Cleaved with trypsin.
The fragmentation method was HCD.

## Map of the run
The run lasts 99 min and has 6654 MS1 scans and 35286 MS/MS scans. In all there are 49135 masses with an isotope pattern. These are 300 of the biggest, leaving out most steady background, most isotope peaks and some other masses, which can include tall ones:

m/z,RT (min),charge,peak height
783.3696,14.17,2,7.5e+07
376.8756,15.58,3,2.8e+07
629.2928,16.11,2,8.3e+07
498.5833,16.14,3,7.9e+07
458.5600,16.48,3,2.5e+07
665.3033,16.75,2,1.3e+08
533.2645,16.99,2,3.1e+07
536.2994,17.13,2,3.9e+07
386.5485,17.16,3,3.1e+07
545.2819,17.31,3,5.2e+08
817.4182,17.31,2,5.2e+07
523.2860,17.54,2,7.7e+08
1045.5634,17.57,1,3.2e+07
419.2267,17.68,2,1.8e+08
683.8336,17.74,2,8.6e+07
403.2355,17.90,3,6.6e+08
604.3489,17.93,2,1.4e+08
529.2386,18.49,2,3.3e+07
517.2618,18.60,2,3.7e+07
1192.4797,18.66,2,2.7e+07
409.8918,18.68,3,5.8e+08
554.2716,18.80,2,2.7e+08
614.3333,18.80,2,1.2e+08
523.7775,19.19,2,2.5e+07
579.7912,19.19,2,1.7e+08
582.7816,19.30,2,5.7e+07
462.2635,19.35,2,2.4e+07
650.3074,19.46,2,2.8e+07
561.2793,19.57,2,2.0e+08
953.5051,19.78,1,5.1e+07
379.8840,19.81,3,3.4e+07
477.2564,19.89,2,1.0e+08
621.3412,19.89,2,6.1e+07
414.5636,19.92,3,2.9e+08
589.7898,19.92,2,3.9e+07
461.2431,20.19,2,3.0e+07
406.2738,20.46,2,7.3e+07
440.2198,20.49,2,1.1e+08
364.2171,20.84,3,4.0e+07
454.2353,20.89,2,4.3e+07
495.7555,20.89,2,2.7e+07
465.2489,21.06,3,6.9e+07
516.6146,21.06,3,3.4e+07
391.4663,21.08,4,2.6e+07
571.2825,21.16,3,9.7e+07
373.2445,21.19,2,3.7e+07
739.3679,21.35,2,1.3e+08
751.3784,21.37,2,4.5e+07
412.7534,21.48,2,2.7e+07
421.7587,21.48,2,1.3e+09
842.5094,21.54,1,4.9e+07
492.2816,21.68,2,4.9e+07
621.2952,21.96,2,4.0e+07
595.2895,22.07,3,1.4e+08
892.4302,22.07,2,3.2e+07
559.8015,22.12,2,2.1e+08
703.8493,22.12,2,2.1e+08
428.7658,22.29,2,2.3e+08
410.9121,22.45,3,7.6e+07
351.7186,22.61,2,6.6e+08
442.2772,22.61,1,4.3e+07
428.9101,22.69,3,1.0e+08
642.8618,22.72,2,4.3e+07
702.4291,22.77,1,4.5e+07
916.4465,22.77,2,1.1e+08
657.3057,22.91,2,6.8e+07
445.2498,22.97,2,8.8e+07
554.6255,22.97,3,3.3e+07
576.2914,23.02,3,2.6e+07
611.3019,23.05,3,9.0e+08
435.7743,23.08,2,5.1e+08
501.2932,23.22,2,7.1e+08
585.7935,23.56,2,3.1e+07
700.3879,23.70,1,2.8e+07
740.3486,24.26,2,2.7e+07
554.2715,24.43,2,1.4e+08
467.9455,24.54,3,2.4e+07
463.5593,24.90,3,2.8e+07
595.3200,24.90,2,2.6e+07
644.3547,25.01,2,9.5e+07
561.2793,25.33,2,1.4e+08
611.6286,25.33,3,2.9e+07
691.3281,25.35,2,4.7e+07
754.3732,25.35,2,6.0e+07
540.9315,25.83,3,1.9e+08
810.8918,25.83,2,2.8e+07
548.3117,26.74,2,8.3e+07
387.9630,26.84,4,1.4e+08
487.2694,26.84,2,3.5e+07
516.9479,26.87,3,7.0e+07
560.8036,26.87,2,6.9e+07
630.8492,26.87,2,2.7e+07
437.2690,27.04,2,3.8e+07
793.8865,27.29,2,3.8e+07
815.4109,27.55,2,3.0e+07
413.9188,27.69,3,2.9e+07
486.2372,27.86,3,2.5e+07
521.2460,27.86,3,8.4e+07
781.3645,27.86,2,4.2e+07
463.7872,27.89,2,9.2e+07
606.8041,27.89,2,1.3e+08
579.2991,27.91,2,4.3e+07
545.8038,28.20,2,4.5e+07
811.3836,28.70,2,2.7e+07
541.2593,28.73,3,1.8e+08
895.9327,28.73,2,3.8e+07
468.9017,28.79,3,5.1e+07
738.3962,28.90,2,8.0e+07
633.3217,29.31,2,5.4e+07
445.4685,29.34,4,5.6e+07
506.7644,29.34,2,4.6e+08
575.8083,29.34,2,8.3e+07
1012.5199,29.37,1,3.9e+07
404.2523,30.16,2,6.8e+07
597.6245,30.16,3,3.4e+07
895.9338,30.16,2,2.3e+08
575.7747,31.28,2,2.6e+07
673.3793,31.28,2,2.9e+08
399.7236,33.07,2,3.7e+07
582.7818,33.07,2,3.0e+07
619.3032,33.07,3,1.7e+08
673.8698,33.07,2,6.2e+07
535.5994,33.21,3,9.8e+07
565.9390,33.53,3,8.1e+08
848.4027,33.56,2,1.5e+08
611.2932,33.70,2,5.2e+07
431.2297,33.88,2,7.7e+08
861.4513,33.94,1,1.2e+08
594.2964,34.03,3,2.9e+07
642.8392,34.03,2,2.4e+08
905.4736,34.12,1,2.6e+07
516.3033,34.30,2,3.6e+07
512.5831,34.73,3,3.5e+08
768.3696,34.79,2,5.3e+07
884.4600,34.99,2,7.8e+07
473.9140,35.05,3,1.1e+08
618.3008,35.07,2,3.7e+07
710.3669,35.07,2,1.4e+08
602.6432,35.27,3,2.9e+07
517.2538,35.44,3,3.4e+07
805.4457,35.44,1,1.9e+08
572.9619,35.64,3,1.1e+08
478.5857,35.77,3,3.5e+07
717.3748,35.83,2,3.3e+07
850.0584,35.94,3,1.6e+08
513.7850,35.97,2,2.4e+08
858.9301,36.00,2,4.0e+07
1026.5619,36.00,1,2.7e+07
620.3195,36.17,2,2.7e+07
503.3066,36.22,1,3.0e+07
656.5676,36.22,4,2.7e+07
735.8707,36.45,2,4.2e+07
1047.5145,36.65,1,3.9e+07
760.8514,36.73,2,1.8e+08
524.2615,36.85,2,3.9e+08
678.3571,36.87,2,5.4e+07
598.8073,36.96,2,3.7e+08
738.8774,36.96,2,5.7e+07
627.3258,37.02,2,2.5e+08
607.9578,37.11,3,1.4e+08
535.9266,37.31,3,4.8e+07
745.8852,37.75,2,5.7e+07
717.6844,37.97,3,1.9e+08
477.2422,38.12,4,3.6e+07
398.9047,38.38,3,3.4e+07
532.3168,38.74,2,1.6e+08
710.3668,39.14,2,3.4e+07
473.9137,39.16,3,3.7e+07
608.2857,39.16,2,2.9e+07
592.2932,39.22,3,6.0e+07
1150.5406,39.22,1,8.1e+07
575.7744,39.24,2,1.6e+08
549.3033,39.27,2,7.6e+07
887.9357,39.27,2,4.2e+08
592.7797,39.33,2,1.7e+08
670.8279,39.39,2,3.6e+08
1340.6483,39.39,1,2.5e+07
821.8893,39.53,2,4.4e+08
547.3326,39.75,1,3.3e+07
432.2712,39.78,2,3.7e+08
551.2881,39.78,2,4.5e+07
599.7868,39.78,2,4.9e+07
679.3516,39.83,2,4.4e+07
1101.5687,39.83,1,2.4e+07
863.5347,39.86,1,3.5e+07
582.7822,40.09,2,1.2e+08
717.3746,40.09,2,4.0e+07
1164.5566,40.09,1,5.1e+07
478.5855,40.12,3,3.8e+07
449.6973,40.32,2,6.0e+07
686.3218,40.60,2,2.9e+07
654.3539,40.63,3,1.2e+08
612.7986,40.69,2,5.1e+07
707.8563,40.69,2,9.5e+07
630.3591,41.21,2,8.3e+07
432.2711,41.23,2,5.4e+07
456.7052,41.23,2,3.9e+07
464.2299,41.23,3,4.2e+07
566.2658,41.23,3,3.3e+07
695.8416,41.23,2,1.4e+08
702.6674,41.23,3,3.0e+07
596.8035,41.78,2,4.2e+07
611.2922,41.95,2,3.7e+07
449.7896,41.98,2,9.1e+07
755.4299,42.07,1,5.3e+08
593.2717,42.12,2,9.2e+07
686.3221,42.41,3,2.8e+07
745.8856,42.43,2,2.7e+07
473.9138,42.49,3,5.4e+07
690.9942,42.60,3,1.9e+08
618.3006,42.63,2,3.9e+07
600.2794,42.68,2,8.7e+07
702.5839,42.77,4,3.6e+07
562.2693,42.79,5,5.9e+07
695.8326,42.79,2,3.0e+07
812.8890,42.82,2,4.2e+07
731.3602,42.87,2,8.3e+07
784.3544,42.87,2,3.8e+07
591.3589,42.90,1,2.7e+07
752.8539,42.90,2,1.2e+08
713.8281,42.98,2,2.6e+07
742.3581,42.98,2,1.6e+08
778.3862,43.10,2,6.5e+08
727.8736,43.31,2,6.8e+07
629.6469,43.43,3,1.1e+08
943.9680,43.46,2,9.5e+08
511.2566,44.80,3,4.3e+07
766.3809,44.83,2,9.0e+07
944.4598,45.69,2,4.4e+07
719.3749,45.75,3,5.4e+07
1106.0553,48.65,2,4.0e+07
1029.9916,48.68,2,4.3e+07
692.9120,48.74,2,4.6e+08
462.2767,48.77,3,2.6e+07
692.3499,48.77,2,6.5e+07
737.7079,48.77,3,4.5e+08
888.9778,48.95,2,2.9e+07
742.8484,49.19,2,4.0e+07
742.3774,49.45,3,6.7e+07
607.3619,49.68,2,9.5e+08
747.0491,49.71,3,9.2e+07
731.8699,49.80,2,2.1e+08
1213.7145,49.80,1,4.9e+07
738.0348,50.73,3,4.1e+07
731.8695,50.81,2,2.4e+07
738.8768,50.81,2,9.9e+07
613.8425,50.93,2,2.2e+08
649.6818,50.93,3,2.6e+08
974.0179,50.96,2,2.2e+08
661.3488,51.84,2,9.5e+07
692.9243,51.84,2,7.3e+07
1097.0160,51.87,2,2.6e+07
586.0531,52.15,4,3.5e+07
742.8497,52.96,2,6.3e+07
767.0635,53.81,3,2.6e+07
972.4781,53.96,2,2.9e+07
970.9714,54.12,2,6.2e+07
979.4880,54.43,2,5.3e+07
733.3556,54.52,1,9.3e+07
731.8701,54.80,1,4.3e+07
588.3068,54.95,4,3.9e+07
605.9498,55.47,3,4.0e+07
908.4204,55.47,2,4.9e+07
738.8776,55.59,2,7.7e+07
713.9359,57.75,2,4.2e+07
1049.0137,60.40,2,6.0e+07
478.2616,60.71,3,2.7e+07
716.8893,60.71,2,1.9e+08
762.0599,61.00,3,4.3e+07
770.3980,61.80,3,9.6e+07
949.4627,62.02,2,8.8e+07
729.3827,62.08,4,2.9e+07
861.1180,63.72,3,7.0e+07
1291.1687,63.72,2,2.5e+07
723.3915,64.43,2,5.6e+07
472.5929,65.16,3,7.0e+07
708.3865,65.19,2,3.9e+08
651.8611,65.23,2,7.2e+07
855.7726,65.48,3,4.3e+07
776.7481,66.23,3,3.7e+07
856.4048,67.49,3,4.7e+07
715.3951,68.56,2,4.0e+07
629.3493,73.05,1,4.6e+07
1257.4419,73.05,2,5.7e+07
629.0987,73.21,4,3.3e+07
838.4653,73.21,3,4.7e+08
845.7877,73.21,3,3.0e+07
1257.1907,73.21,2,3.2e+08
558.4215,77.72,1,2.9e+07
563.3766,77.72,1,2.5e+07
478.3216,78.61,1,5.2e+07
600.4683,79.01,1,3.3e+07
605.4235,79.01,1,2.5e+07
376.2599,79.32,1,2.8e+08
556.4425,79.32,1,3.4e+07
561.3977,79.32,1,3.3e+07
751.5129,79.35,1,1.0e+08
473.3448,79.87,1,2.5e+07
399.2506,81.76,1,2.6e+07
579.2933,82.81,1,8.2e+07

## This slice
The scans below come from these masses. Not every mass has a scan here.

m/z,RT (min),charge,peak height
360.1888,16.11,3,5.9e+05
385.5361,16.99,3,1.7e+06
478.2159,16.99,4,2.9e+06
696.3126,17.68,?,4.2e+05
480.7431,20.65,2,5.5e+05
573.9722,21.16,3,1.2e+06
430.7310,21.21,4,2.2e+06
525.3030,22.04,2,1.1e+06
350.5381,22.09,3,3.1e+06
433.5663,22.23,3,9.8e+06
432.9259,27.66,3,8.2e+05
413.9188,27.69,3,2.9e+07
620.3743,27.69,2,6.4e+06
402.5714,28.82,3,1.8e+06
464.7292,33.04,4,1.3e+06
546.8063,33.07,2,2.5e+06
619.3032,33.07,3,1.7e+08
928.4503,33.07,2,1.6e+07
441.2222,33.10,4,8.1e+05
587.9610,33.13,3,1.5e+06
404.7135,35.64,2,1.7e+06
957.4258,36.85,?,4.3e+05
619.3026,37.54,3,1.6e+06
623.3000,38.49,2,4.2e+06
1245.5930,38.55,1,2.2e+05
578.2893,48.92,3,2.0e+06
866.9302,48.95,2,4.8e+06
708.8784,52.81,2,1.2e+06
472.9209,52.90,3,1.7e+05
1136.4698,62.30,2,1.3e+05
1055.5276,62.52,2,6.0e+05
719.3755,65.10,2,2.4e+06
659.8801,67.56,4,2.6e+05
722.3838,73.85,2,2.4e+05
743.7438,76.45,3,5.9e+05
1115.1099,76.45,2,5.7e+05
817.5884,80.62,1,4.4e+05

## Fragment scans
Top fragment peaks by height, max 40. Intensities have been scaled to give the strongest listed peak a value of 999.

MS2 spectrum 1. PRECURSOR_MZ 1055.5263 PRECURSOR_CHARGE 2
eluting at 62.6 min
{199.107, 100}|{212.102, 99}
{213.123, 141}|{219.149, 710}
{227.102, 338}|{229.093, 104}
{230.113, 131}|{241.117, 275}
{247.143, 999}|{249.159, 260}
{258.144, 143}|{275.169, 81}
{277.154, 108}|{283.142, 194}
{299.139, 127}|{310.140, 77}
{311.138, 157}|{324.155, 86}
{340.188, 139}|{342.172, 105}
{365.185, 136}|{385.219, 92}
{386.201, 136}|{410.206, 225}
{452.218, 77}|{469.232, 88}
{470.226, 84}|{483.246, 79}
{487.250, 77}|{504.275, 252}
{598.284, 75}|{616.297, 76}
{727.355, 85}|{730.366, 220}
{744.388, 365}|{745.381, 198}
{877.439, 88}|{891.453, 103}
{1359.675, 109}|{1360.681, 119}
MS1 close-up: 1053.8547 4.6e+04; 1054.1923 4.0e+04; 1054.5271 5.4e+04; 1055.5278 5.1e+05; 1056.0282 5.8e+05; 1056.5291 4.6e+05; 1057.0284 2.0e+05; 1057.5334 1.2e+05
What it could be:
1. VFYLGGNPEIEFPE(me)TQQK, very weak, 35%
2. something unlisted, moderate, 65%
Peak identities: 199.107 = PE-CO internal; 212.102 = NP internal; 213.123 = PE(me)-CO internal; 219.149 = a2+; 227.102 = PE internal; 229.093 = GGN internal; 230.113 = TQ internal; 241.117 = PE(me) internal; 247.143 = b2+; 249.159 = YL-CO internal; 258.144 = y2-NH3+; 275.169 = y2+; 277.154 = YL internal; 283.142 = FY-CO internal; 311.138 = FY internal; 340.188 = PEI internal; 385.219 = y3-H2O+; 386.201 = y3-NH3+; 410.206 = b3+; 470.226 = PE(me)TQ internal; 487.250 = y4-NH3+; 504.275 = y4+; 598.284 = PE(me)TQQ internal; 616.297 = PEIEF internal; 727.355 = y6-NH3+; 744.388 = y6+; 891.453 = y7+; 1359.675 = y11+; 1360.681 = y11+ isotope

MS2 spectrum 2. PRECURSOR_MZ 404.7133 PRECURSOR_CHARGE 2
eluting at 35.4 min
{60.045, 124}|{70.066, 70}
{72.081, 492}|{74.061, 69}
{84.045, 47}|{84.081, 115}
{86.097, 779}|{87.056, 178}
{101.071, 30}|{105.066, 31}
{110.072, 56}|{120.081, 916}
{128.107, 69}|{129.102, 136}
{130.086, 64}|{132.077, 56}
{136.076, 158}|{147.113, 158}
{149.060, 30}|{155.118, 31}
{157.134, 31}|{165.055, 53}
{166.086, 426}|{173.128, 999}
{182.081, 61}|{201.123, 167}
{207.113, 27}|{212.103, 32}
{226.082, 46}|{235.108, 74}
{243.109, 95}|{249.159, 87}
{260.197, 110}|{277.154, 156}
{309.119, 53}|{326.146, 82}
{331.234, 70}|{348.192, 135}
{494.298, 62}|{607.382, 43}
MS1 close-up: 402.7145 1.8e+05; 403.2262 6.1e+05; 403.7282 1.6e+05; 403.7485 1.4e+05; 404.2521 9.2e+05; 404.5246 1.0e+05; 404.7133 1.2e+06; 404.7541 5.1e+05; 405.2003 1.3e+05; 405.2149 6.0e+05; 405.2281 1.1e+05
What it could be: no reliable match

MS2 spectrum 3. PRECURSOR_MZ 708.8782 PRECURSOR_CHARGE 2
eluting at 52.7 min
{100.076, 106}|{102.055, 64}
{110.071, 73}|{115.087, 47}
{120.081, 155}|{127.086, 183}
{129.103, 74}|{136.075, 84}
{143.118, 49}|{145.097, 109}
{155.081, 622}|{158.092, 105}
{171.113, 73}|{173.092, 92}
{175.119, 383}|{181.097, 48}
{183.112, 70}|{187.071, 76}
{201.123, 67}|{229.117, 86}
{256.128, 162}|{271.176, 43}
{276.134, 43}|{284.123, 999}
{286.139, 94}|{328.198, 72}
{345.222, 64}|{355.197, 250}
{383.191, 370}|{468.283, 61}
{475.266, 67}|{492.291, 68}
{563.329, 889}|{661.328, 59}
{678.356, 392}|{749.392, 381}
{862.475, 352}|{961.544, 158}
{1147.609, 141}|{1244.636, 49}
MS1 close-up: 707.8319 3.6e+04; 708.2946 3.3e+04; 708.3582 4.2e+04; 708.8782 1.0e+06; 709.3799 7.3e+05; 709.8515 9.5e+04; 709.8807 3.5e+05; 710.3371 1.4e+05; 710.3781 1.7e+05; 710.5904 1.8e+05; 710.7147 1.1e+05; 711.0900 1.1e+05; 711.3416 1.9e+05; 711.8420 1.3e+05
What it could be:
1. ATPGEVLAN(deam)AFGLR, very strong, 99%
Peak identities: 102.055 = immonium E; 120.081 = immonium F; 143.118 = GL-CO internal; 145.097 = a2+; 155.081 = b2-H2O+; 158.092 = y1-NH3+; 171.113 = GL internal; 173.092 = b2+; 175.119 = y1+; 187.071 = GE internal; 201.123 = EV-CO internal; 229.117 = EV internal; 256.128 = TPG internal; 271.176 = y2-NH3+; 276.134 = AFG internal; 284.123 = PGE internal; 286.139 = GEV internal; 328.198 = y3-NH3+; 345.222 = y3+; 383.191 = PGEV internal; 475.266 = y4-NH3+; 492.291 = y4+; 563.329 = y5+; 661.328 = y6-NH3+; 678.356 = y6+; 749.392 = y7+; 862.475 = y8+; 961.544 = y9+; 1147.609 = y11+

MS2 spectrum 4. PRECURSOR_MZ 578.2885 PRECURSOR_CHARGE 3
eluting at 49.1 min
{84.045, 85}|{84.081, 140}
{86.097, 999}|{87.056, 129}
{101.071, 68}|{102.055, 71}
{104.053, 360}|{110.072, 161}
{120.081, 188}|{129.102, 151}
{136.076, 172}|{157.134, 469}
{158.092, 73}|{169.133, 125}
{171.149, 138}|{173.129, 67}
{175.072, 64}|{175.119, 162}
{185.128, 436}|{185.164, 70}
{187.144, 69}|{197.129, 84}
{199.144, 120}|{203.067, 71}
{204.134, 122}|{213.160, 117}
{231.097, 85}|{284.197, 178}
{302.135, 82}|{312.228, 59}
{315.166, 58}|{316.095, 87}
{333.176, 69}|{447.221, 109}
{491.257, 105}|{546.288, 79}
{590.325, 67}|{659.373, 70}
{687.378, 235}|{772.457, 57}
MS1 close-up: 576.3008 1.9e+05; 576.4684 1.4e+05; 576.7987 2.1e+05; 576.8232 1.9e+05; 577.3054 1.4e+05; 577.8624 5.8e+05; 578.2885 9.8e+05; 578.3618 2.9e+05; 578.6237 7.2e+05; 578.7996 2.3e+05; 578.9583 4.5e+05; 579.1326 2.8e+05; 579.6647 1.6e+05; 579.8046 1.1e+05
What it could be:
1. DSMITEALNAPVSTQR, strong, 90%
Peak identities: 84.045 = immonium E-H2O; 86.097 = immonium L/I; 87.056 = immonium N; 101.071 = immonium Q; 102.055 = immonium E; 104.053 = immonium M; 158.092 = y1-NH3+; 175.072 = a2+; 175.119 = y1+; 203.067 = b2+; 302.135 = TEA internal; 316.095 = b3-H2O+; 491.257 = y4+; 590.325 = y5+; 687.378 = y6+
Likely co-fragmented peptide: AIVVLLVNEGK (2+), giving 185.128 = b2+; 204.134 = y2+; 284.197 = b3+; 333.176 = y3+; 447.221 = y4+; 546.288 = y5+; 659.373 = y6+; 772.457 = y7+

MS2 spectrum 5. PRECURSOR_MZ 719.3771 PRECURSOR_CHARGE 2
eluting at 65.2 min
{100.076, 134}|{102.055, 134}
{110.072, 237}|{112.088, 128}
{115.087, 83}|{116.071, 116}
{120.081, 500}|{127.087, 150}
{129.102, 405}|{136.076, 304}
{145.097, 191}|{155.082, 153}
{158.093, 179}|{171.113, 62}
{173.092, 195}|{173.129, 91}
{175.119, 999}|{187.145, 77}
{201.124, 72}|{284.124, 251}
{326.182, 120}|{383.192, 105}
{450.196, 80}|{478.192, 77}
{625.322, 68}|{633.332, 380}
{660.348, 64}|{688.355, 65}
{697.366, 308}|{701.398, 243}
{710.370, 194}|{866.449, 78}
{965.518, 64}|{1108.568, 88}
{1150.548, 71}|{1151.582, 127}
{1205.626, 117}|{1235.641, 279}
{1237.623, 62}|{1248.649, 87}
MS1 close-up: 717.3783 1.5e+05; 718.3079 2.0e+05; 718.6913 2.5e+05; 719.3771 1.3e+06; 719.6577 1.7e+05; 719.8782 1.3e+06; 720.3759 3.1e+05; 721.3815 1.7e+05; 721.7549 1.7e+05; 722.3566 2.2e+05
What it could be:
1. ATPGEVLANAFGLR plus a sodium ion in place of a proton (+21.982 Da), site not determined, weak, 40%
2. something unlisted, weak, 60%
Peak identities: 112.088 = immonium R-NH3; 120.081 = immonium F; 145.097 = a2+; 155.082 = b2-H2O+; 158.093 = y1-NH3+; 171.113 = GL internal; 173.092 = b2+; 175.119 = y1+; 450.196 = a5+; 478.192 = b5+; 633.332 = y12++; 660.348 = y6-NH3+; 710.370 = parent-H2O++; 1150.548 = b12+; 1151.582 = y11-NH3+; 1248.649 = y12-NH3+

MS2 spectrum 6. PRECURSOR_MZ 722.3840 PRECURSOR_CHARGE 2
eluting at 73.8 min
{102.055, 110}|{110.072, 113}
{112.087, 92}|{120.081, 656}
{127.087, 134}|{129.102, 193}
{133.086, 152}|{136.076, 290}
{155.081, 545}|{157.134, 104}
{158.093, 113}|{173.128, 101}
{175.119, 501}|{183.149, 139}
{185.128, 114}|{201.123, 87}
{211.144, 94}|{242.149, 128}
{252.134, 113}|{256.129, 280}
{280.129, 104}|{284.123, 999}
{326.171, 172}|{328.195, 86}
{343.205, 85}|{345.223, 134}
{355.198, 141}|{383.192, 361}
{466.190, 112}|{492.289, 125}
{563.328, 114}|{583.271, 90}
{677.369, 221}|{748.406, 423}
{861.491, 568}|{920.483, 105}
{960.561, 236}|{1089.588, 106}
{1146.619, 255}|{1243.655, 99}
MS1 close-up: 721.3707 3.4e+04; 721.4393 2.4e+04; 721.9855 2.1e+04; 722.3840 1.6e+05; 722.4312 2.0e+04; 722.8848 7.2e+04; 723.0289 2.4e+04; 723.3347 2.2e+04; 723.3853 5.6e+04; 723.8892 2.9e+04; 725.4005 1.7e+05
Relative to scan 3, the neutral mass is about 27.01 Da heavier. Shared peaks include that scan's y1+, y3+, y4+ and y5+.
What it could be:
1. (fo)-ATPGEVLANAFGLR, moderate, 75%
2. something unlisted, very weak, 25%
Peak identities: 102.055 = immonium E; 112.087 = immonium R-NH3; 120.081 = immonium F; 127.087 = PG-CO internal; 155.081 = PG internal; 157.134 = LA-CO internal; 158.093 = y1-NH3+; 175.119 = y1+; 185.128 = LA internal; 256.129 = TPG internal; 280.129 = b3-H2O+; 284.123 = PGE internal; 328.195 = y3-NH3+; 345.223 = y3+; 383.192 = PGEV internal; 466.190 = b5-H2O+; 492.289 = y4+; 563.328 = y5+; 583.271 = b6+; 677.369 = y6+; 748.406 = y7+; 861.491 = y8+; 960.561 = y9+; 1089.588 = y10+; 1146.619 = y11+; 1243.655 = y12+

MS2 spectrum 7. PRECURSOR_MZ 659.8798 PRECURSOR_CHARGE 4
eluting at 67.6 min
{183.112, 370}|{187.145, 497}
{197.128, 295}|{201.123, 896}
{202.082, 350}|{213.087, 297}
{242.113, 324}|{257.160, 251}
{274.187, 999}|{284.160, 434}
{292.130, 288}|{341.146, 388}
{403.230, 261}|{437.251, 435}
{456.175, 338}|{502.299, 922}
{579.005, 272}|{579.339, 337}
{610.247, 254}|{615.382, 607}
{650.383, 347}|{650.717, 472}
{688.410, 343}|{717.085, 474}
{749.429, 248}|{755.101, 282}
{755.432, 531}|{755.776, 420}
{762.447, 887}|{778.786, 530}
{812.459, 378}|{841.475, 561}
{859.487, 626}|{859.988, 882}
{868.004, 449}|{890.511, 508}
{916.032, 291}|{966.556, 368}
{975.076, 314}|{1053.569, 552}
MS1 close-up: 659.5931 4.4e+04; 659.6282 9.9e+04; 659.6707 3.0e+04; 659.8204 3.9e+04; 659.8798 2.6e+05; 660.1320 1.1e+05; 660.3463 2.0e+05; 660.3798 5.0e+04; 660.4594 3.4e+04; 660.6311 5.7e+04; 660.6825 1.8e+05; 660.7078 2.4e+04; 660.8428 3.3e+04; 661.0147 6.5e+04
What it could be:
1. ISTANSLTLPVLRYLRLSAEYVR at M+1, strong, 90%
Peak identities: 183.112 = b2-H2O+; 197.128 = PV internal; 201.123 = b2+; 202.082 = NS internal; 257.160 = y2-NH3+; 274.187 = y2+; 284.160 = b3-H2O+; 437.251 = y3+; 579.005 = y14+++; 579.339 = y14+++ isotope; 650.383 = y16+++; 650.717 = y16+++ isotope; 717.085 = y18+++; 755.101 = y19+++; 755.432 = y19+++ isotope; 778.786 = y20+++; 812.459 = y21+++; 841.475 = y22+++; 859.487 = y14-NH3++; 859.988 = y14-NH3++ isotope; 868.004 = y14++; 916.032 = y15-NH3++; 966.556 = y16-NH3++; 975.076 = y16++

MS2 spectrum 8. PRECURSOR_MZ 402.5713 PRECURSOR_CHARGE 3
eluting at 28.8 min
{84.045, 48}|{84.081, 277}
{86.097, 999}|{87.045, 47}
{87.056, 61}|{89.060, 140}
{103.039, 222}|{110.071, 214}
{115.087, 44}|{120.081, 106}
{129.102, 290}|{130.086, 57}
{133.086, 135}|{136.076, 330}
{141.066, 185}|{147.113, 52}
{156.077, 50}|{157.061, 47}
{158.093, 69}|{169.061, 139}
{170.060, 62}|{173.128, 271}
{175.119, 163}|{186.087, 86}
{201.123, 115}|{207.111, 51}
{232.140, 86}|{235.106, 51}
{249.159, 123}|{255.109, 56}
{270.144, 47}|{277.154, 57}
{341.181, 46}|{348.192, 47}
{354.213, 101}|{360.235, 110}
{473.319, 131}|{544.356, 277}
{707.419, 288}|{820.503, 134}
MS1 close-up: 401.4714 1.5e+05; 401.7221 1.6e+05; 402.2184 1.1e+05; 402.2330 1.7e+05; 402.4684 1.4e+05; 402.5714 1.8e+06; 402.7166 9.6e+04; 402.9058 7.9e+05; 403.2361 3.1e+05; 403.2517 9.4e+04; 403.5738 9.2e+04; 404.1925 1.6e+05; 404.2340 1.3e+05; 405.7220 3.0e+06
What it could be:
1. ANSIIYALKGR, weak, 50%
2. ANSILYALKGR, weak, 50%
These differ only by I and L, which have the same mass.
Peak identities under the best match: 84.081 = immonium K-NH3; 86.097 = immonium L/I; 87.056 = immonium N; 136.076 = immonium Y; 158.093 = a2+; 169.061 = b2-NH3+; 173.128 = SI-CO internal; 175.119 = y1+; 186.087 = b2+; 201.123 = SI internal; 207.111 = YA-CO internal; 232.140 = y2+; 235.106 = YA internal; 249.159 = IY-CO internal; 255.109 = b3-H2O+; 277.154 = IY internal; 348.192 = IYA internal; 354.213 = y6++; 360.235 = y3+; 473.319 = y4+; 544.356 = y5+; 707.419 = y6+; 820.503 = y7+

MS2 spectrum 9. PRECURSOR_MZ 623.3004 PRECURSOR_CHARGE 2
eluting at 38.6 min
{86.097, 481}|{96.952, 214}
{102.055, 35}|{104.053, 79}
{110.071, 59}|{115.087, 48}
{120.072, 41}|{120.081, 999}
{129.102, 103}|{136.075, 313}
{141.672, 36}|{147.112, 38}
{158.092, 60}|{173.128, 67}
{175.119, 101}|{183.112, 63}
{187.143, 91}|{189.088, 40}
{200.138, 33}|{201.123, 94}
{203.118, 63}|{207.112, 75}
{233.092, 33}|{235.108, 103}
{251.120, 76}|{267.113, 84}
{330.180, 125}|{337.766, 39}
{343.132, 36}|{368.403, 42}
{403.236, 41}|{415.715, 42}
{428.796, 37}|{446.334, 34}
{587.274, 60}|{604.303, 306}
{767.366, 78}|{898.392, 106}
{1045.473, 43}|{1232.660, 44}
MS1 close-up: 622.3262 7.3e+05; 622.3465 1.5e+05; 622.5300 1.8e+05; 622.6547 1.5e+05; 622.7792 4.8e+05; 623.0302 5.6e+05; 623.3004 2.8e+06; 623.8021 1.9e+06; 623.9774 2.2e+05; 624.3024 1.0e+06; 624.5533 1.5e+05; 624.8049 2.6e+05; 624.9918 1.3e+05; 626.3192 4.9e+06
What it could be:
1. LSFMYPSSTGR, very strong, 99%
Peak identities: 86.097 = immonium L/I; 104.053 = immonium M; 120.081 = immonium F; 136.075 = immonium Y; 158.092 = y1-NH3+; 173.128 = a2+; 175.119 = y1+; 183.112 = b2-H2O+; 189.088 = ST internal; 201.123 = b2+; 207.112 = SF-CO internal; 235.108 = SF internal; 330.180 = b3-H2O+; 587.274 = y6-NH3+; 604.303 = y6+; 767.366 = y7+; 1045.473 = y9+

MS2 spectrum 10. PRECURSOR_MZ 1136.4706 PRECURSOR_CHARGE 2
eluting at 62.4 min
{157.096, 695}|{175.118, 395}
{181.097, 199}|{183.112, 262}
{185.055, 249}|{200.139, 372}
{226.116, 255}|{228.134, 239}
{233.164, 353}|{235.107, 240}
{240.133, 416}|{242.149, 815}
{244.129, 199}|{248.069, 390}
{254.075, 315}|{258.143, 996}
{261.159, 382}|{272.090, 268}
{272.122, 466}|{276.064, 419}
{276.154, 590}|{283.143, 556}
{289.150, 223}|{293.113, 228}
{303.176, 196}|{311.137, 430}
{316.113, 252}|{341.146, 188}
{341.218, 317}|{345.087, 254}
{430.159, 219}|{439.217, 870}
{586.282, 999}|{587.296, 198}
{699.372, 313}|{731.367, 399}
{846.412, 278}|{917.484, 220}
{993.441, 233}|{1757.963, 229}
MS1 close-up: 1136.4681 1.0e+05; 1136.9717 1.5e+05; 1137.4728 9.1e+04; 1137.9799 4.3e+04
What it could be:
1. GVDC(cam)SFDTDNDEAFIFYEK, strong, 90%
Peak identities: 157.096 = b2+; 244.129 = a3+; 258.143 = y2-H2O+; 272.122 = b3+; 276.154 = y2+; 316.113 = DEA internal; 439.217 = y3+; 586.282 = y4+; 699.372 = y5+

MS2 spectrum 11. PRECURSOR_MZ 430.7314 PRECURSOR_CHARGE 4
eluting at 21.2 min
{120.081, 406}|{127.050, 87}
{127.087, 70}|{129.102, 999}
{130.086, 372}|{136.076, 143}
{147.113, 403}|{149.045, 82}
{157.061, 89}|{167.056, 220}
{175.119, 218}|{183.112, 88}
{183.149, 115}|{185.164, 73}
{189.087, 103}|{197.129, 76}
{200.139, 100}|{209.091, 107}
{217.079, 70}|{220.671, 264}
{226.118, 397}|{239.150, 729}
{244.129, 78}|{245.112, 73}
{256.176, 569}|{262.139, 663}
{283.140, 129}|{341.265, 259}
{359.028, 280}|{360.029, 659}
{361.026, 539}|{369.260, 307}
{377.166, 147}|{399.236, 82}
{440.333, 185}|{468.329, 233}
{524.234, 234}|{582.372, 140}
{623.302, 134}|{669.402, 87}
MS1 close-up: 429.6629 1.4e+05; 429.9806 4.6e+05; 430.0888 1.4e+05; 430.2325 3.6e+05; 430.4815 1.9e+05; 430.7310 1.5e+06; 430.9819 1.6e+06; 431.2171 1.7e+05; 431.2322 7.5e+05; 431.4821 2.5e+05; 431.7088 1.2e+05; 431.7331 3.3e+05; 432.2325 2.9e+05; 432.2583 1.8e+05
What it could be:
1. VRIVNSEGNKVFDDK, very strong, 99%
Peak identities: 120.081 = b2-NH3++; 129.102 = y1-H2O+; 130.086 = y1-NH3+; 147.113 = y1+; 189.087 = y3++; 217.079 = SE internal; 239.150 = b2-NH3+; 244.129 = y2-H2O+; 245.112 = y2-NH3+; 256.176 = b2+; 262.139 = y2+; 341.265 = a3+; 369.260 = b3+; 377.166 = y3+; 399.236 = GNKV internal; 440.333 = a4+; 468.329 = b4+; 524.234 = y4+; 582.372 = b5+; 623.302 = y5+; 669.402 = b6+

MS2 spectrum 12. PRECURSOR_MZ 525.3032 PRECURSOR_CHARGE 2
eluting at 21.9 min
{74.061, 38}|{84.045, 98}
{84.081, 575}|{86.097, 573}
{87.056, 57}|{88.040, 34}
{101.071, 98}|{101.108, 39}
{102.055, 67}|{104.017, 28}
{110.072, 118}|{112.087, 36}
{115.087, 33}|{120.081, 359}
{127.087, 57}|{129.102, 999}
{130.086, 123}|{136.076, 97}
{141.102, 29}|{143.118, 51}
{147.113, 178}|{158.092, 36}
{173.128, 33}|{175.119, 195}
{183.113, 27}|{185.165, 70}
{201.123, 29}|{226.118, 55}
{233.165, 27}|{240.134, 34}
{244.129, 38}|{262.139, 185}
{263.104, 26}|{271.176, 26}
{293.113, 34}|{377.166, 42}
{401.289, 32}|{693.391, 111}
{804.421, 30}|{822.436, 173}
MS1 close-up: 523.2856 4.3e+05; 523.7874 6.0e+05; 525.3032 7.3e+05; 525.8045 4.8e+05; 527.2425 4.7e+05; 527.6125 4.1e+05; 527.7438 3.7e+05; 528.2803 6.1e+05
What it could be:
1. VKEYELLR, strong, 95%
Peak identities: 84.045 = immonium E-H2O; 84.081 = immonium K-NH3; 86.097 = immonium L/I; 101.108 = immonium K; 102.055 = immonium E; 112.087 = immonium R-NH3; 136.076 = immonium Y; 158.092 = y1-NH3+; 175.119 = y1+; 271.176 = y2-NH3+; 401.289 = y3+; 693.391 = y5+; 804.421 = y6-H2O+; 822.436 = y6+

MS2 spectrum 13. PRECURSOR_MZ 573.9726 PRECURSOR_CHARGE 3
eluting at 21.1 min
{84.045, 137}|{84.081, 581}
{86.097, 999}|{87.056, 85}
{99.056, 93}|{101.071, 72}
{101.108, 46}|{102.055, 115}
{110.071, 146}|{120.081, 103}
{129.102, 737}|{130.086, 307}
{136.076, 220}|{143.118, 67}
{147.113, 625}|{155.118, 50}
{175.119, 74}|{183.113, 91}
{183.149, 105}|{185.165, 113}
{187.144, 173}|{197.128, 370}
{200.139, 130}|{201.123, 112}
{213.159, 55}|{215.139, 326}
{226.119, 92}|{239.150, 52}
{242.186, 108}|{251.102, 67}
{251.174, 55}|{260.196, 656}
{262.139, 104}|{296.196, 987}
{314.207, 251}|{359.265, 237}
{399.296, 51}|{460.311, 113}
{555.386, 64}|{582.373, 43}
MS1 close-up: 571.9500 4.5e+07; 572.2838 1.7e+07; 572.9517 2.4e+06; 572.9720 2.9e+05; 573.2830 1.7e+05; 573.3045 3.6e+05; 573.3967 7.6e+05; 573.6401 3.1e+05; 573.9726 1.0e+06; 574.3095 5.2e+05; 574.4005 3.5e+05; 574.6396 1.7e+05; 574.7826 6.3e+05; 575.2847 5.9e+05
The same neutral mass as scan 11, in a different charge state and at about the same time. Recurring here: that scan's b5+, y1+ and y2+.
What it could be:
1. VRIVNSEGNKVFDDK, weak, 60%
2. something unlisted, weak, 40%
Peak identities: 84.045 = immonium E-H2O; 84.081 = immonium K-NH3; 86.097 = immonium L/I; 87.056 = immonium N; 101.108 = immonium K; 102.055 = immonium E; 120.081 = b2-NH3++; 129.102 = y1-H2O+; 130.086 = y1-NH3+; 147.113 = y1+; 239.150 = b2-NH3+; 262.139 = y2+; 582.373 = b5+

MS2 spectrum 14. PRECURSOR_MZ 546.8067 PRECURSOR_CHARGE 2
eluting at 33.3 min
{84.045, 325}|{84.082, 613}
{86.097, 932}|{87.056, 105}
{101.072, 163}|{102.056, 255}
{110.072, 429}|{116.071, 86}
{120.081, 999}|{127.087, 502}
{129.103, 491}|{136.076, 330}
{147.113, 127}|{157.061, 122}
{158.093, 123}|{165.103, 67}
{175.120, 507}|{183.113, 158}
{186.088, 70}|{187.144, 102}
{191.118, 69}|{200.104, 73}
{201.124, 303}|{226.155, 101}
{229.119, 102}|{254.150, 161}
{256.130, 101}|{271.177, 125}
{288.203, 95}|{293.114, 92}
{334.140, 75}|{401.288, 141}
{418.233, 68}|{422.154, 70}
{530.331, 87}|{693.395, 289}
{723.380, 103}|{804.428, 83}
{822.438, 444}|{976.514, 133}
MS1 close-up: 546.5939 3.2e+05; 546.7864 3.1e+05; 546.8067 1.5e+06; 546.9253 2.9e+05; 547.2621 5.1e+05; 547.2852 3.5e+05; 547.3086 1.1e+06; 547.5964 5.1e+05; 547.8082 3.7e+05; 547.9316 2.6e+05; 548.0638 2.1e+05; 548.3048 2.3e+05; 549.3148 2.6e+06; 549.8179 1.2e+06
Compared with scan 12, this peptide measures about 43.01 Da heavier. The peaks in common include that scan's y1+, y3+, y5+ and y6+.
What it could be:
1. VK(carb)EYELLR, strong, 85%
2. something unlisted, very weak, 15%
Peak identities: 84.045 = immonium E-H2O; 86.097 = immonium L/I; 102.056 = immonium E; 136.076 = immonium Y; 158.093 = y1-NH3+; 175.120 = y1+; 254.150 = b2-NH3+; 271.177 = b2+; 288.203 = y2+; 401.288 = y3+; 422.154 = EYE internal; 530.331 = y4+; 693.395 = y5+; 804.428 = y6-H2O+; 822.438 = y6+; 976.514 = y7-NH3+

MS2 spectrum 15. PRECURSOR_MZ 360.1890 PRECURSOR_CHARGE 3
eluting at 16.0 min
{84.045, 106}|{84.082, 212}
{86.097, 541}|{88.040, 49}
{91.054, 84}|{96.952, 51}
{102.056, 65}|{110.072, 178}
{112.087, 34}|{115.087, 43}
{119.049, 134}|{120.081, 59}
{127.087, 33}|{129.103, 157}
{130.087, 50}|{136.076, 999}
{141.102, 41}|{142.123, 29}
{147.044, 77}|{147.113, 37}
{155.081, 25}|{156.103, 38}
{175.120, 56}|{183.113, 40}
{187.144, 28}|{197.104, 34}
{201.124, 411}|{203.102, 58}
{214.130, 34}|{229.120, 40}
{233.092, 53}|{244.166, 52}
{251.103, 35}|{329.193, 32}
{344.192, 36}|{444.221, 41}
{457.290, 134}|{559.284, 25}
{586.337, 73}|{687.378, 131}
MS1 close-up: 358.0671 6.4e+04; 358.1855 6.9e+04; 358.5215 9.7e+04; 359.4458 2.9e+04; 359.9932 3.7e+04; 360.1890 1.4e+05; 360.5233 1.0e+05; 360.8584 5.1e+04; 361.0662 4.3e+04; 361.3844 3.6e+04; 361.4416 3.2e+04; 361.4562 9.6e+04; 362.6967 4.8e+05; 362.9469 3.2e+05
What it could be:
1. YDITEGRPK, strong, 90%
Peak identities: 84.045 = immonium E-H2O; 84.082 = immonium K-NH3; 86.097 = immonium L/I; 88.040 = immonium D; 102.056 = immonium E; 112.087 = immonium R-NH3; 129.103 = y1-H2O+; 130.087 = y1-NH3+; 136.076 = immonium Y; 147.113 = y1+; 201.124 = DI-CO internal; 214.130 = GR internal; 229.120 = DI internal; 244.166 = y2+; 251.103 = a2+; 344.192 = y6++; 444.221 = TEGR internal; 457.290 = y4+; 586.337 = y5+; 687.378 = y6+

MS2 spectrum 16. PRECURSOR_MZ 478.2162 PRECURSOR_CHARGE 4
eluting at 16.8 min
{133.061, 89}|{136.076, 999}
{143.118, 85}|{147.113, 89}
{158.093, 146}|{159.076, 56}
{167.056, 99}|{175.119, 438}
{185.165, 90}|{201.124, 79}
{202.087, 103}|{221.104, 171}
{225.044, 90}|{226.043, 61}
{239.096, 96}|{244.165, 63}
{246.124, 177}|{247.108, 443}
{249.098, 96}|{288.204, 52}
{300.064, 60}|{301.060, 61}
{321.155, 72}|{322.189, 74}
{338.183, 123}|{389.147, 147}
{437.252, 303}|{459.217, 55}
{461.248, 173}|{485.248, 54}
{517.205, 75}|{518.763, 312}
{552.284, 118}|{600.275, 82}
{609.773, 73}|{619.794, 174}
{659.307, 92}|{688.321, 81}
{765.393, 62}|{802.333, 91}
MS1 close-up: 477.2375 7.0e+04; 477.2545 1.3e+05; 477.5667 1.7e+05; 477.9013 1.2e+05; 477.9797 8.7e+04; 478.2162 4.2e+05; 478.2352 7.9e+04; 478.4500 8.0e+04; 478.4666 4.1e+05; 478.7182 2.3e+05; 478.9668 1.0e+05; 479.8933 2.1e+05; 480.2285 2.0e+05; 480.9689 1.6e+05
What it could be:
1. QYDQHSDDRNVDVYR, very strong, 99%
Peak identities: 136.076 = immonium Y; 158.093 = y1-NH3+; 175.119 = y1+; 321.155 = y2-NH3+; 338.183 = y2+; 389.147 = b3-H2O+; 437.252 = y3+; 459.217 = y11+++; 461.248 = y7++; 485.248 = DRNV internal; 517.205 = b4-H2O+; 518.763 = y8++; 552.284 = y4+; 619.794 = y10++; 688.321 = y11++; 765.393 = y6+

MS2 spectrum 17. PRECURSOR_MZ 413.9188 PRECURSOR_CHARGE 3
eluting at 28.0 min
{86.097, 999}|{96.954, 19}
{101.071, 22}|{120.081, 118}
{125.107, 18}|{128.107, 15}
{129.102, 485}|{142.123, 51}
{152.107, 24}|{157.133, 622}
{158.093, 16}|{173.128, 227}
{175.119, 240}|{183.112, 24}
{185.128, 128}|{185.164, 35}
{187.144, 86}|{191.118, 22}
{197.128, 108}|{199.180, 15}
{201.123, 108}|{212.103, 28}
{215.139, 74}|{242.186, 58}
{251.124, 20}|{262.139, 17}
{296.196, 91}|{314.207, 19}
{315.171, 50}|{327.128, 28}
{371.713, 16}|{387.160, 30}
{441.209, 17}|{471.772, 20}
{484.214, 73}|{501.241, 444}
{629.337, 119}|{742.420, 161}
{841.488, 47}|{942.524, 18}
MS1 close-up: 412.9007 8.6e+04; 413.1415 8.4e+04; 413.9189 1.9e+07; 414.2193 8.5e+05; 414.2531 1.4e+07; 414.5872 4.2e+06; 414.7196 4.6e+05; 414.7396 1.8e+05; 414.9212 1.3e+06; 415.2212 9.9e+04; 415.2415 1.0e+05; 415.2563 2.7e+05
What it could be:
1. AILTVLKPNDR, very strong, 99%
Peak identities: 86.097 = immonium L/I; 157.133 = a2+; 158.093 = y1-NH3+; 173.128 = TV-CO internal; 175.119 = y1+; 183.112 = TV-H2O internal; 185.128 = b2+; 187.144 = LT-CO internal; 197.128 = LT-H2O internal; 201.123 = TV internal; 212.103 = PN internal; 215.139 = LT internal; 242.186 = LK internal; 251.124 = y4++; 296.196 = LTV-H2O internal; 314.207 = LTV internal; 315.171 = y5++; 327.128 = PND internal; 371.713 = y6++; 387.160 = y3-NH3+; 471.772 = y8++; 484.214 = y4-NH3+; 501.241 = y4+; 629.337 = y5+; 742.420 = y6+; 841.488 = y7+

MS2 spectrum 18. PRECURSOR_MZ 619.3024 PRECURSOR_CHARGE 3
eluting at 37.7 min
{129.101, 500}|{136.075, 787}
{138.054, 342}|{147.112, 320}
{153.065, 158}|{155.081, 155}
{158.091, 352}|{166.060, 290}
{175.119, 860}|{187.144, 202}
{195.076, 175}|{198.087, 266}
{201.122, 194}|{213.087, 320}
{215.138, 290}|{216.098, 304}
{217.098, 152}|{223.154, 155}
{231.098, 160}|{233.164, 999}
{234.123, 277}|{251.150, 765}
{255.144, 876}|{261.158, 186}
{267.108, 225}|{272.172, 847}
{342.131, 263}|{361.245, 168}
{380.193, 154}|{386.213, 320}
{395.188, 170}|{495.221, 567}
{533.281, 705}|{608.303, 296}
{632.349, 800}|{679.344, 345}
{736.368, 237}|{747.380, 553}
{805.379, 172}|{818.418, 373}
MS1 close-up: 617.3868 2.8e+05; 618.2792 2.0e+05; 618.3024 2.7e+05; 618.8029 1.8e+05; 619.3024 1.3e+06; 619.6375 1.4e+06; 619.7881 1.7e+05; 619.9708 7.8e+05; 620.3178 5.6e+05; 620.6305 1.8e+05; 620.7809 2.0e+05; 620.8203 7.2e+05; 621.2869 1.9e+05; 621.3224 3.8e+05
What it could be:
1. LHEDLAGSSQADVFNPR, very strong, 99%
Peak identities: 158.091 = y1-NH3+; 175.119 = y1+; 198.087 = SQ-H2O internal; 216.098 = SQ internal; 223.154 = a2+; 251.150 = b2+; 255.144 = y2-NH3+; 267.108 = HE internal; 272.172 = y2+; 380.193 = b3+; 386.213 = y3+; 495.221 = b4+; 533.281 = y4+; 608.303 = b5+; 632.349 = y5+; 679.344 = b6+; 736.368 = b7+; 747.380 = y6+; 805.379 = b8-H2O+; 818.418 = y7+

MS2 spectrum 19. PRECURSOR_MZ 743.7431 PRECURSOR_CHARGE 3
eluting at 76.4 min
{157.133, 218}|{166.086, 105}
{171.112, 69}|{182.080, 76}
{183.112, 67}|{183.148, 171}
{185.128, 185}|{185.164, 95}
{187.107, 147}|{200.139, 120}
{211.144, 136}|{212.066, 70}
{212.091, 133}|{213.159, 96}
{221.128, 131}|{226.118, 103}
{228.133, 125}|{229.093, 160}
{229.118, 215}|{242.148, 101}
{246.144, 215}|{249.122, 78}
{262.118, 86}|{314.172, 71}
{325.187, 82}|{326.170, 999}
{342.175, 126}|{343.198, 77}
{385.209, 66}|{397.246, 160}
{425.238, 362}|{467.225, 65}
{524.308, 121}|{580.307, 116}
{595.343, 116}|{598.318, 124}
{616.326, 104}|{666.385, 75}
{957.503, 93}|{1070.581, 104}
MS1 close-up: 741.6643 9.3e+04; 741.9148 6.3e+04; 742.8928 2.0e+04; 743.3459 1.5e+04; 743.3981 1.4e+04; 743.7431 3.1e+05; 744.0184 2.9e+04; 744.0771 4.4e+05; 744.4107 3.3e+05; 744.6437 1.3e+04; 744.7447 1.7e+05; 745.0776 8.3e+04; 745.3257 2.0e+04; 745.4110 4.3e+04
What it could be:
1. LAGTSSVINNLPLDVVAATFNL, strong, 90%
Peak identities: 157.133 = a2+; 185.128 = b2+; 228.133 = y2-H2O+; 229.118 = y2-NH3+; 242.148 = b3+; 246.144 = y2+; 314.172 = DVV internal; 325.187 = b4-H2O+; 326.170 = PLD internal; 342.175 = INN internal; 343.198 = b4+; 385.209 = DVVA internal; 425.238 = PLDV internal; 524.308 = PLDVV internal; 595.343 = PLDVVA internal; 598.318 = b7-H2O+; 616.326 = b7+; 957.503 = b10+; 1070.581 = b11+

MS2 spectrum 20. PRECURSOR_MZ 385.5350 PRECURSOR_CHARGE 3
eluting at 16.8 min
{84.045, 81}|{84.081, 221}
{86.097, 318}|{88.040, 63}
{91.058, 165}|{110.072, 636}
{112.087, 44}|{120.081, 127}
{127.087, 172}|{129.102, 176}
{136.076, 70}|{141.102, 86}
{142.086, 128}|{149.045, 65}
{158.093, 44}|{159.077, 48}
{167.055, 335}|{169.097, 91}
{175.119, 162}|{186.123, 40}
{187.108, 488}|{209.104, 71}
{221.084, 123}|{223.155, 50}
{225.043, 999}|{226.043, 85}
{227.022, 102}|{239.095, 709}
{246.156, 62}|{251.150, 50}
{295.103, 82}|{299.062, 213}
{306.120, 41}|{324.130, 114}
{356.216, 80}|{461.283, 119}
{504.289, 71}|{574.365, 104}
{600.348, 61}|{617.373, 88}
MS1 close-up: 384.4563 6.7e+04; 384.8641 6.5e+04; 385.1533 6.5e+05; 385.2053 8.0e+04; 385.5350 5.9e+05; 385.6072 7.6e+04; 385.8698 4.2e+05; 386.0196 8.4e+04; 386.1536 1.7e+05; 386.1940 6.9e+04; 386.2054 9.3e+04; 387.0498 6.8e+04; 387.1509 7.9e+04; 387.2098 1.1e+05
What it could be:
1. DVDAHLSK(carb)AR, very weak, 30%
2. (carb)-DVDAHLSKAR, very weak, 5%
3. something unlisted, moderate, 65%
Same sequence; the site is what is uncertain.
Peak identities under the best match: 86.097 = immonium L/I; 88.040 = a1+; 110.072 = immonium H; 112.087 = immonium R-NH3; 158.093 = y1-NH3+; 175.119 = y1+; 187.108 = a2+; 246.156 = y2+; 324.130 = DAH internal; 504.289 = y4+; 600.348 = y5-NH3+; 617.373 = y5+

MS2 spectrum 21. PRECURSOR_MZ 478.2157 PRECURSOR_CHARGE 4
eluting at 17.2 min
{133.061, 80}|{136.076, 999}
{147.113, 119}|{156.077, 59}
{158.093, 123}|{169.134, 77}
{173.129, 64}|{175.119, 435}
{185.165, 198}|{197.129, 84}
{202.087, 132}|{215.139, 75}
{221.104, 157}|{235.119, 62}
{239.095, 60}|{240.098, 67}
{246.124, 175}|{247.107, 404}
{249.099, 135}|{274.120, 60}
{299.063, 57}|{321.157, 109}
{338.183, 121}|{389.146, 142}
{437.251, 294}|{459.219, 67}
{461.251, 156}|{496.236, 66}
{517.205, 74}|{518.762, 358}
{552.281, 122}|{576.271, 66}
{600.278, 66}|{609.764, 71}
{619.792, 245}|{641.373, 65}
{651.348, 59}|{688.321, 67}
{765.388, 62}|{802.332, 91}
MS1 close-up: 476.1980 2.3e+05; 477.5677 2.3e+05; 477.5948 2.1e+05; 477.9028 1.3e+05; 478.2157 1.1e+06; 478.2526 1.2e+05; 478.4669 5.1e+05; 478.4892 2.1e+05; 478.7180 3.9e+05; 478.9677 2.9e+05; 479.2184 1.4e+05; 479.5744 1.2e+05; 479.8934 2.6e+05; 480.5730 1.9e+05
The same precursor as scan 16 and at about the same time. The peaks in common include that scan's y3+, y4+, y6+, y7++, y8++, y10++, y11++ and y11+++.
What it could be:
1. QYDQHSDDRNVDVYR, very strong, 99%
Peak identities: 136.076 = immonium Y; 158.093 = y1-NH3+; 175.119 = y1+; 274.120 = b2-H2O+; 321.157 = y2-NH3+; 338.183 = y2+; 389.146 = b3-H2O+; 437.251 = y3+; 459.219 = y11+++; 461.251 = y7++; 517.205 = b4-H2O+; 518.762 = y8++; 552.281 = y4+; 576.271 = y9++; 619.792 = y10++; 651.348 = y5+; 688.321 = y11++; 765.388 = y6+

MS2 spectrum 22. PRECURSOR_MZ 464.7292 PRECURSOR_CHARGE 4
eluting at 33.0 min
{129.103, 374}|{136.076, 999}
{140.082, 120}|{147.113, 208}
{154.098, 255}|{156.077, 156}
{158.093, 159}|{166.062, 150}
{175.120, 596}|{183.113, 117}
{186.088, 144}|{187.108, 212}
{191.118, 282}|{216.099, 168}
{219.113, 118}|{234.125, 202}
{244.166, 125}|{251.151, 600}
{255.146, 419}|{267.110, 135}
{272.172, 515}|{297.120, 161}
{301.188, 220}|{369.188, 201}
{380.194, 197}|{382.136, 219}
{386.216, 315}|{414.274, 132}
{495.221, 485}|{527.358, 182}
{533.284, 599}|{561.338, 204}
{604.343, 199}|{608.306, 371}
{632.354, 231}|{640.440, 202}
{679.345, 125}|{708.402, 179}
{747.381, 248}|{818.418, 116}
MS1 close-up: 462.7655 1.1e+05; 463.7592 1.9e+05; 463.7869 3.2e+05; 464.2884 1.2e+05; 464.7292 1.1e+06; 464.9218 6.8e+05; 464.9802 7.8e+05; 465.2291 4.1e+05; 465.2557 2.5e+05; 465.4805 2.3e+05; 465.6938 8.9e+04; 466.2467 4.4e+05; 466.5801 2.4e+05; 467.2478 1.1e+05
Same neutral mass as scan 18, at another charge, but 5 min earlier. Shared peaks include that scan's b6+, y1+, y2+, y3+, y4+, y5+, y6+ and y7+.
What it could be:
1. LHEDLAGSSQADVFNPR, very strong, 99%
Peak identities: 158.093 = y1-NH3+; 175.120 = y1+; 216.099 = SQ internal; 251.151 = b2+; 255.146 = y2-NH3+; 267.110 = HE internal; 272.172 = y2+; 369.188 = y3-NH3+; 380.194 = b3+; 382.136 = HED internal; 386.216 = y3+; 495.221 = b4+; 533.284 = y4+; 608.306 = b5+; 632.354 = y5+; 679.345 = b6+; 747.381 = y6+; 818.418 = y7+

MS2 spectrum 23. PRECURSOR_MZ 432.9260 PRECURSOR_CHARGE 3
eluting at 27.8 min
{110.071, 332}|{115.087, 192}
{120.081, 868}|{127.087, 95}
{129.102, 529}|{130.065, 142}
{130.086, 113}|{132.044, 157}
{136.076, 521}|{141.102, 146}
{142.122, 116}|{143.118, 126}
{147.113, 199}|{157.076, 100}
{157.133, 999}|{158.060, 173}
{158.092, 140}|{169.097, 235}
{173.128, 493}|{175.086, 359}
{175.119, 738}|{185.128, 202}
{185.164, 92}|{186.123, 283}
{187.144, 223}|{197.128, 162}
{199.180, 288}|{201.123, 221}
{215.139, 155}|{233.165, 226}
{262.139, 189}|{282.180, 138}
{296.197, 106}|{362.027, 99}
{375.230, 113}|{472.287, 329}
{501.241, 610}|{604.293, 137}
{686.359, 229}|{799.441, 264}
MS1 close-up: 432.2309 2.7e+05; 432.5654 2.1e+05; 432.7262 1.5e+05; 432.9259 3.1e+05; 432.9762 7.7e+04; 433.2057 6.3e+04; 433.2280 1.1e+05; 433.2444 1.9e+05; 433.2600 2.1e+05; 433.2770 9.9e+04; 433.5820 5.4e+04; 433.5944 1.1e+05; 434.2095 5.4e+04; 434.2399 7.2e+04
Compared with scan 17, this peptide measures about 57.02 Da heavier. The peaks in common include that scan's b2+, y1+ and y4+. Shifted by that mass: scan 17's y5+ to 686.359, y6+ to 799.441.
What it could be:
1. AILTVLK(cam)PNDR, strong, 90%
Peak identities: 157.133 = a2+; 158.092 = y1-NH3+; 175.119 = y1+; 185.128 = b2+; 501.241 = y4+; 686.359 = y5+; 799.441 = y6+

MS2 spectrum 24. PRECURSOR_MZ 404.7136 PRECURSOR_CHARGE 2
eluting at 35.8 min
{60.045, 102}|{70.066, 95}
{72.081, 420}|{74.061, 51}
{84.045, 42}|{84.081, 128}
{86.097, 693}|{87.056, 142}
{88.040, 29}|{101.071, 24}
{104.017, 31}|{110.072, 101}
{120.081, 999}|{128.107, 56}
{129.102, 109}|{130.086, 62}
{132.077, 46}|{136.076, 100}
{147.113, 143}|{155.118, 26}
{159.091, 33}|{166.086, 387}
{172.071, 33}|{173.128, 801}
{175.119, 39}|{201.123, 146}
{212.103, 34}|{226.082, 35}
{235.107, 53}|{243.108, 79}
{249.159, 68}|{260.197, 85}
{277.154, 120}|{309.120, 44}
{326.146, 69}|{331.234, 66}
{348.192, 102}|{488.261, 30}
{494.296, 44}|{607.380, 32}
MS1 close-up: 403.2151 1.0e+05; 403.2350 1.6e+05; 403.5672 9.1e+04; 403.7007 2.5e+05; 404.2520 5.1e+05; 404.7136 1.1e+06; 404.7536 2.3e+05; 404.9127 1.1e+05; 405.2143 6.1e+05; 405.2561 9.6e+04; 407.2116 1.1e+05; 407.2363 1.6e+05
What it could be: no peptide assigned

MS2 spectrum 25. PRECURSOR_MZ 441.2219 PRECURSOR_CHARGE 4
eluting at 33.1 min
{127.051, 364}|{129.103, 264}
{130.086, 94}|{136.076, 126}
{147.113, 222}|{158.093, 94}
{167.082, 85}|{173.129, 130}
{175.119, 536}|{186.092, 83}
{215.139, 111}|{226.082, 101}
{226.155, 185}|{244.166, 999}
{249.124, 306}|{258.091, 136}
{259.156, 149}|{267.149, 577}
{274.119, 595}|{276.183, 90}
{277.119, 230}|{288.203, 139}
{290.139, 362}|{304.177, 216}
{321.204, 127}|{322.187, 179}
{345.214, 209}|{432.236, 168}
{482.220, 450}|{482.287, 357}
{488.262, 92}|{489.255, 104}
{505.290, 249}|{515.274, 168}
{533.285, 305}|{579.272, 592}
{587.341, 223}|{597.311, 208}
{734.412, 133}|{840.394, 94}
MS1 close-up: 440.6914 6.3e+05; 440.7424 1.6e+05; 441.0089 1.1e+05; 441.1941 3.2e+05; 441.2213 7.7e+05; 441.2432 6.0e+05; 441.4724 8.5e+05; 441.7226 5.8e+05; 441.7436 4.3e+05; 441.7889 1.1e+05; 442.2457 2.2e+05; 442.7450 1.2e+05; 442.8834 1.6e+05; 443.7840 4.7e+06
What it could be:
1. RFQTLFENEN(deam)GHIR, very strong, 98%
Peak identities: 158.093 = y1-NH3+; 175.119 = y1+; 276.183 = a2+; 288.203 = y2+; 304.177 = b2+; 432.236 = b3+; 482.287 = y4+; 505.290 = a4+; 515.274 = b4-H2O+; 533.285 = b4+; 597.311 = y5+; 840.394 = y7+

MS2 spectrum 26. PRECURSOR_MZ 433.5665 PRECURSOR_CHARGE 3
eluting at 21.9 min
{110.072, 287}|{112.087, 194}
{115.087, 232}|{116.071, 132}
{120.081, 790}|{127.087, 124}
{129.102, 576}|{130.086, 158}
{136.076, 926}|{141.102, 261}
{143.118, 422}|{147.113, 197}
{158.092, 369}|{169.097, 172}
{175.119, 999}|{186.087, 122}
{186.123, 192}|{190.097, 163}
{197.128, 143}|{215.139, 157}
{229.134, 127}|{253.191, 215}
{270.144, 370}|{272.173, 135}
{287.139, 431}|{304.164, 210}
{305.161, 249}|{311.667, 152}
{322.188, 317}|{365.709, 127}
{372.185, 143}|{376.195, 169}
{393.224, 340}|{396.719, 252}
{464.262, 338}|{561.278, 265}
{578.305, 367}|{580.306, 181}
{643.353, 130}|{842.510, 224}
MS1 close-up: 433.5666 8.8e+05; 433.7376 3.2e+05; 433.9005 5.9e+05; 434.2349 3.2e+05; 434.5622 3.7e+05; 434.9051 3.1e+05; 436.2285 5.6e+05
What it could be:
1. TK(cam)TGYINAAFR, weak, 50%
2. (cam)-TKTGYINAAFR, very weak, 25%
3. something unlisted, very weak, 25%
Same sequence; the site is what is uncertain.
Peak identities under the best match: 112.087 = immonium R-NH3; 120.081 = immonium F; 136.076 = immonium Y; 158.092 = y1-NH3+; 175.119 = y1+; 186.087 = NA internal; 270.144 = b2-NH3+; 305.161 = y2-NH3+; 322.188 = y2+; 376.195 = y3-NH3+; 393.224 = y3+; 464.262 = y4+; 561.278 = y5-NH3+; 578.305 = y5+

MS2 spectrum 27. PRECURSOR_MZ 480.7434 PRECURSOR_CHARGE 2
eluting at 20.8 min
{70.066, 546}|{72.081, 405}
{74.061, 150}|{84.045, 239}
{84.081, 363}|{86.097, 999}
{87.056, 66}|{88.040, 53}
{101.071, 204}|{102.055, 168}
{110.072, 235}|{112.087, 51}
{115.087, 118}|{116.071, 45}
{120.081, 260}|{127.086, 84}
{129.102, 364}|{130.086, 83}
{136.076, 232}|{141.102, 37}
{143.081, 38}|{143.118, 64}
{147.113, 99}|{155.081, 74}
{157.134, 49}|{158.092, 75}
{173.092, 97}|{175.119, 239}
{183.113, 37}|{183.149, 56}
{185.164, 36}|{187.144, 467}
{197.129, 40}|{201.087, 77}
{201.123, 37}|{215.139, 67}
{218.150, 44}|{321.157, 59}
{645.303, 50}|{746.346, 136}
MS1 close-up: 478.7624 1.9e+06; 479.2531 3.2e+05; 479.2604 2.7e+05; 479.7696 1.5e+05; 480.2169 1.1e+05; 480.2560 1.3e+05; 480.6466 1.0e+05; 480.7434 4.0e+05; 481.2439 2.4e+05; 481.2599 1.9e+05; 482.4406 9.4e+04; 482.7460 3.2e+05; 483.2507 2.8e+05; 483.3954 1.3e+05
What it could be:
1. TLTGSYYR, strong, 90%
Peak identities: 74.061 = a1+; 86.097 = immonium L/I; 112.087 = immonium R-NH3; 136.076 = immonium Y; 158.092 = y1-NH3+; 175.119 = y1+; 187.144 = a2+; 197.129 = b2-H2O+; 215.139 = b2+; 321.157 = y2-NH3+; 645.303 = y5+; 746.346 = y6+

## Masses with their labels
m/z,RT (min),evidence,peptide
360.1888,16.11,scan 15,YDITEGRPK
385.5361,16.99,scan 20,DVDAHLSK(carb)AR (only a guess)
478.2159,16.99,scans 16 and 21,QYDQHSDDRNVDVYR
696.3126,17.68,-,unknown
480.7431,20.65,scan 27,TLTGSYYR
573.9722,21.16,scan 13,VRIVNSEGNKVFDDK (uncertain)
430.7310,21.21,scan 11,VRIVNSEGNKVFDDK
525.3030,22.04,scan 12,VKEYELLR
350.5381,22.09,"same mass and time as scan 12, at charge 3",VKEYELLR
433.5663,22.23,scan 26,TK(cam)TGYINAAFR (only a guess)
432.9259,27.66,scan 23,AILTVLK(cam)PNDR
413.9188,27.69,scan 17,AILTVLKPNDR
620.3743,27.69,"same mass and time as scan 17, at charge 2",AILTVLKPNDR
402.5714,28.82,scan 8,ANSIIYALKGR (I or L uncertain)
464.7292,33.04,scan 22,LHEDLAGSSQADVFNPR
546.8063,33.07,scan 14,VK(carb)EYELLR
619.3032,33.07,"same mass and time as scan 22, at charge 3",LHEDLAGSSQADVFNPR
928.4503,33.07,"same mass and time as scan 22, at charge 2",LHEDLAGSSQADVFNPR
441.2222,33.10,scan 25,RFQTLFENEN(deam)GHIR
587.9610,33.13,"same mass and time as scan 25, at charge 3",RFQTLFENEN(deam)GHIR
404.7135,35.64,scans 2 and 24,unknown
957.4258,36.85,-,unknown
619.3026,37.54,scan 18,LHEDLAGSSQADVFNPR
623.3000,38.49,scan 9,LSFMYPSSTGR
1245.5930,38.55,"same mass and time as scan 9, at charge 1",LSFMYPSSTGR
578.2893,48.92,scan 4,DSMITEALNAPVSTQR
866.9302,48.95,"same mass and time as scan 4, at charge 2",DSMITEALNAPVSTQR
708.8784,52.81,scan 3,ATPGEVLAN(deam)AFGLR
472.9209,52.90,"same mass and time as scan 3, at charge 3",ATPGEVLAN(deam)AFGLR
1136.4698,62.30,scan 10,GVDC(cam)SFDTDNDEAFIFYEK
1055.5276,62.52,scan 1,VFYLGGNPEIEFPE(me)TQQK (only a guess)
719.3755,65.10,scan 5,"ATPGEVLANAFGLR, carrying a sodium ion in place of a proton (+21.982 Da) at an undetermined site (only a guess)"
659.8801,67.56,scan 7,ISTANSLTLPVLRYLRLSAEYVR at M+1
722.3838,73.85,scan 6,(fo)-ATPGEVLANAFGLR (uncertain)
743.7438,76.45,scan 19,LAGTSSVINNLPLDVVAATFNL
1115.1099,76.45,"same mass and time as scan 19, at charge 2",LAGTSSVINNLPLDVVAATFNL
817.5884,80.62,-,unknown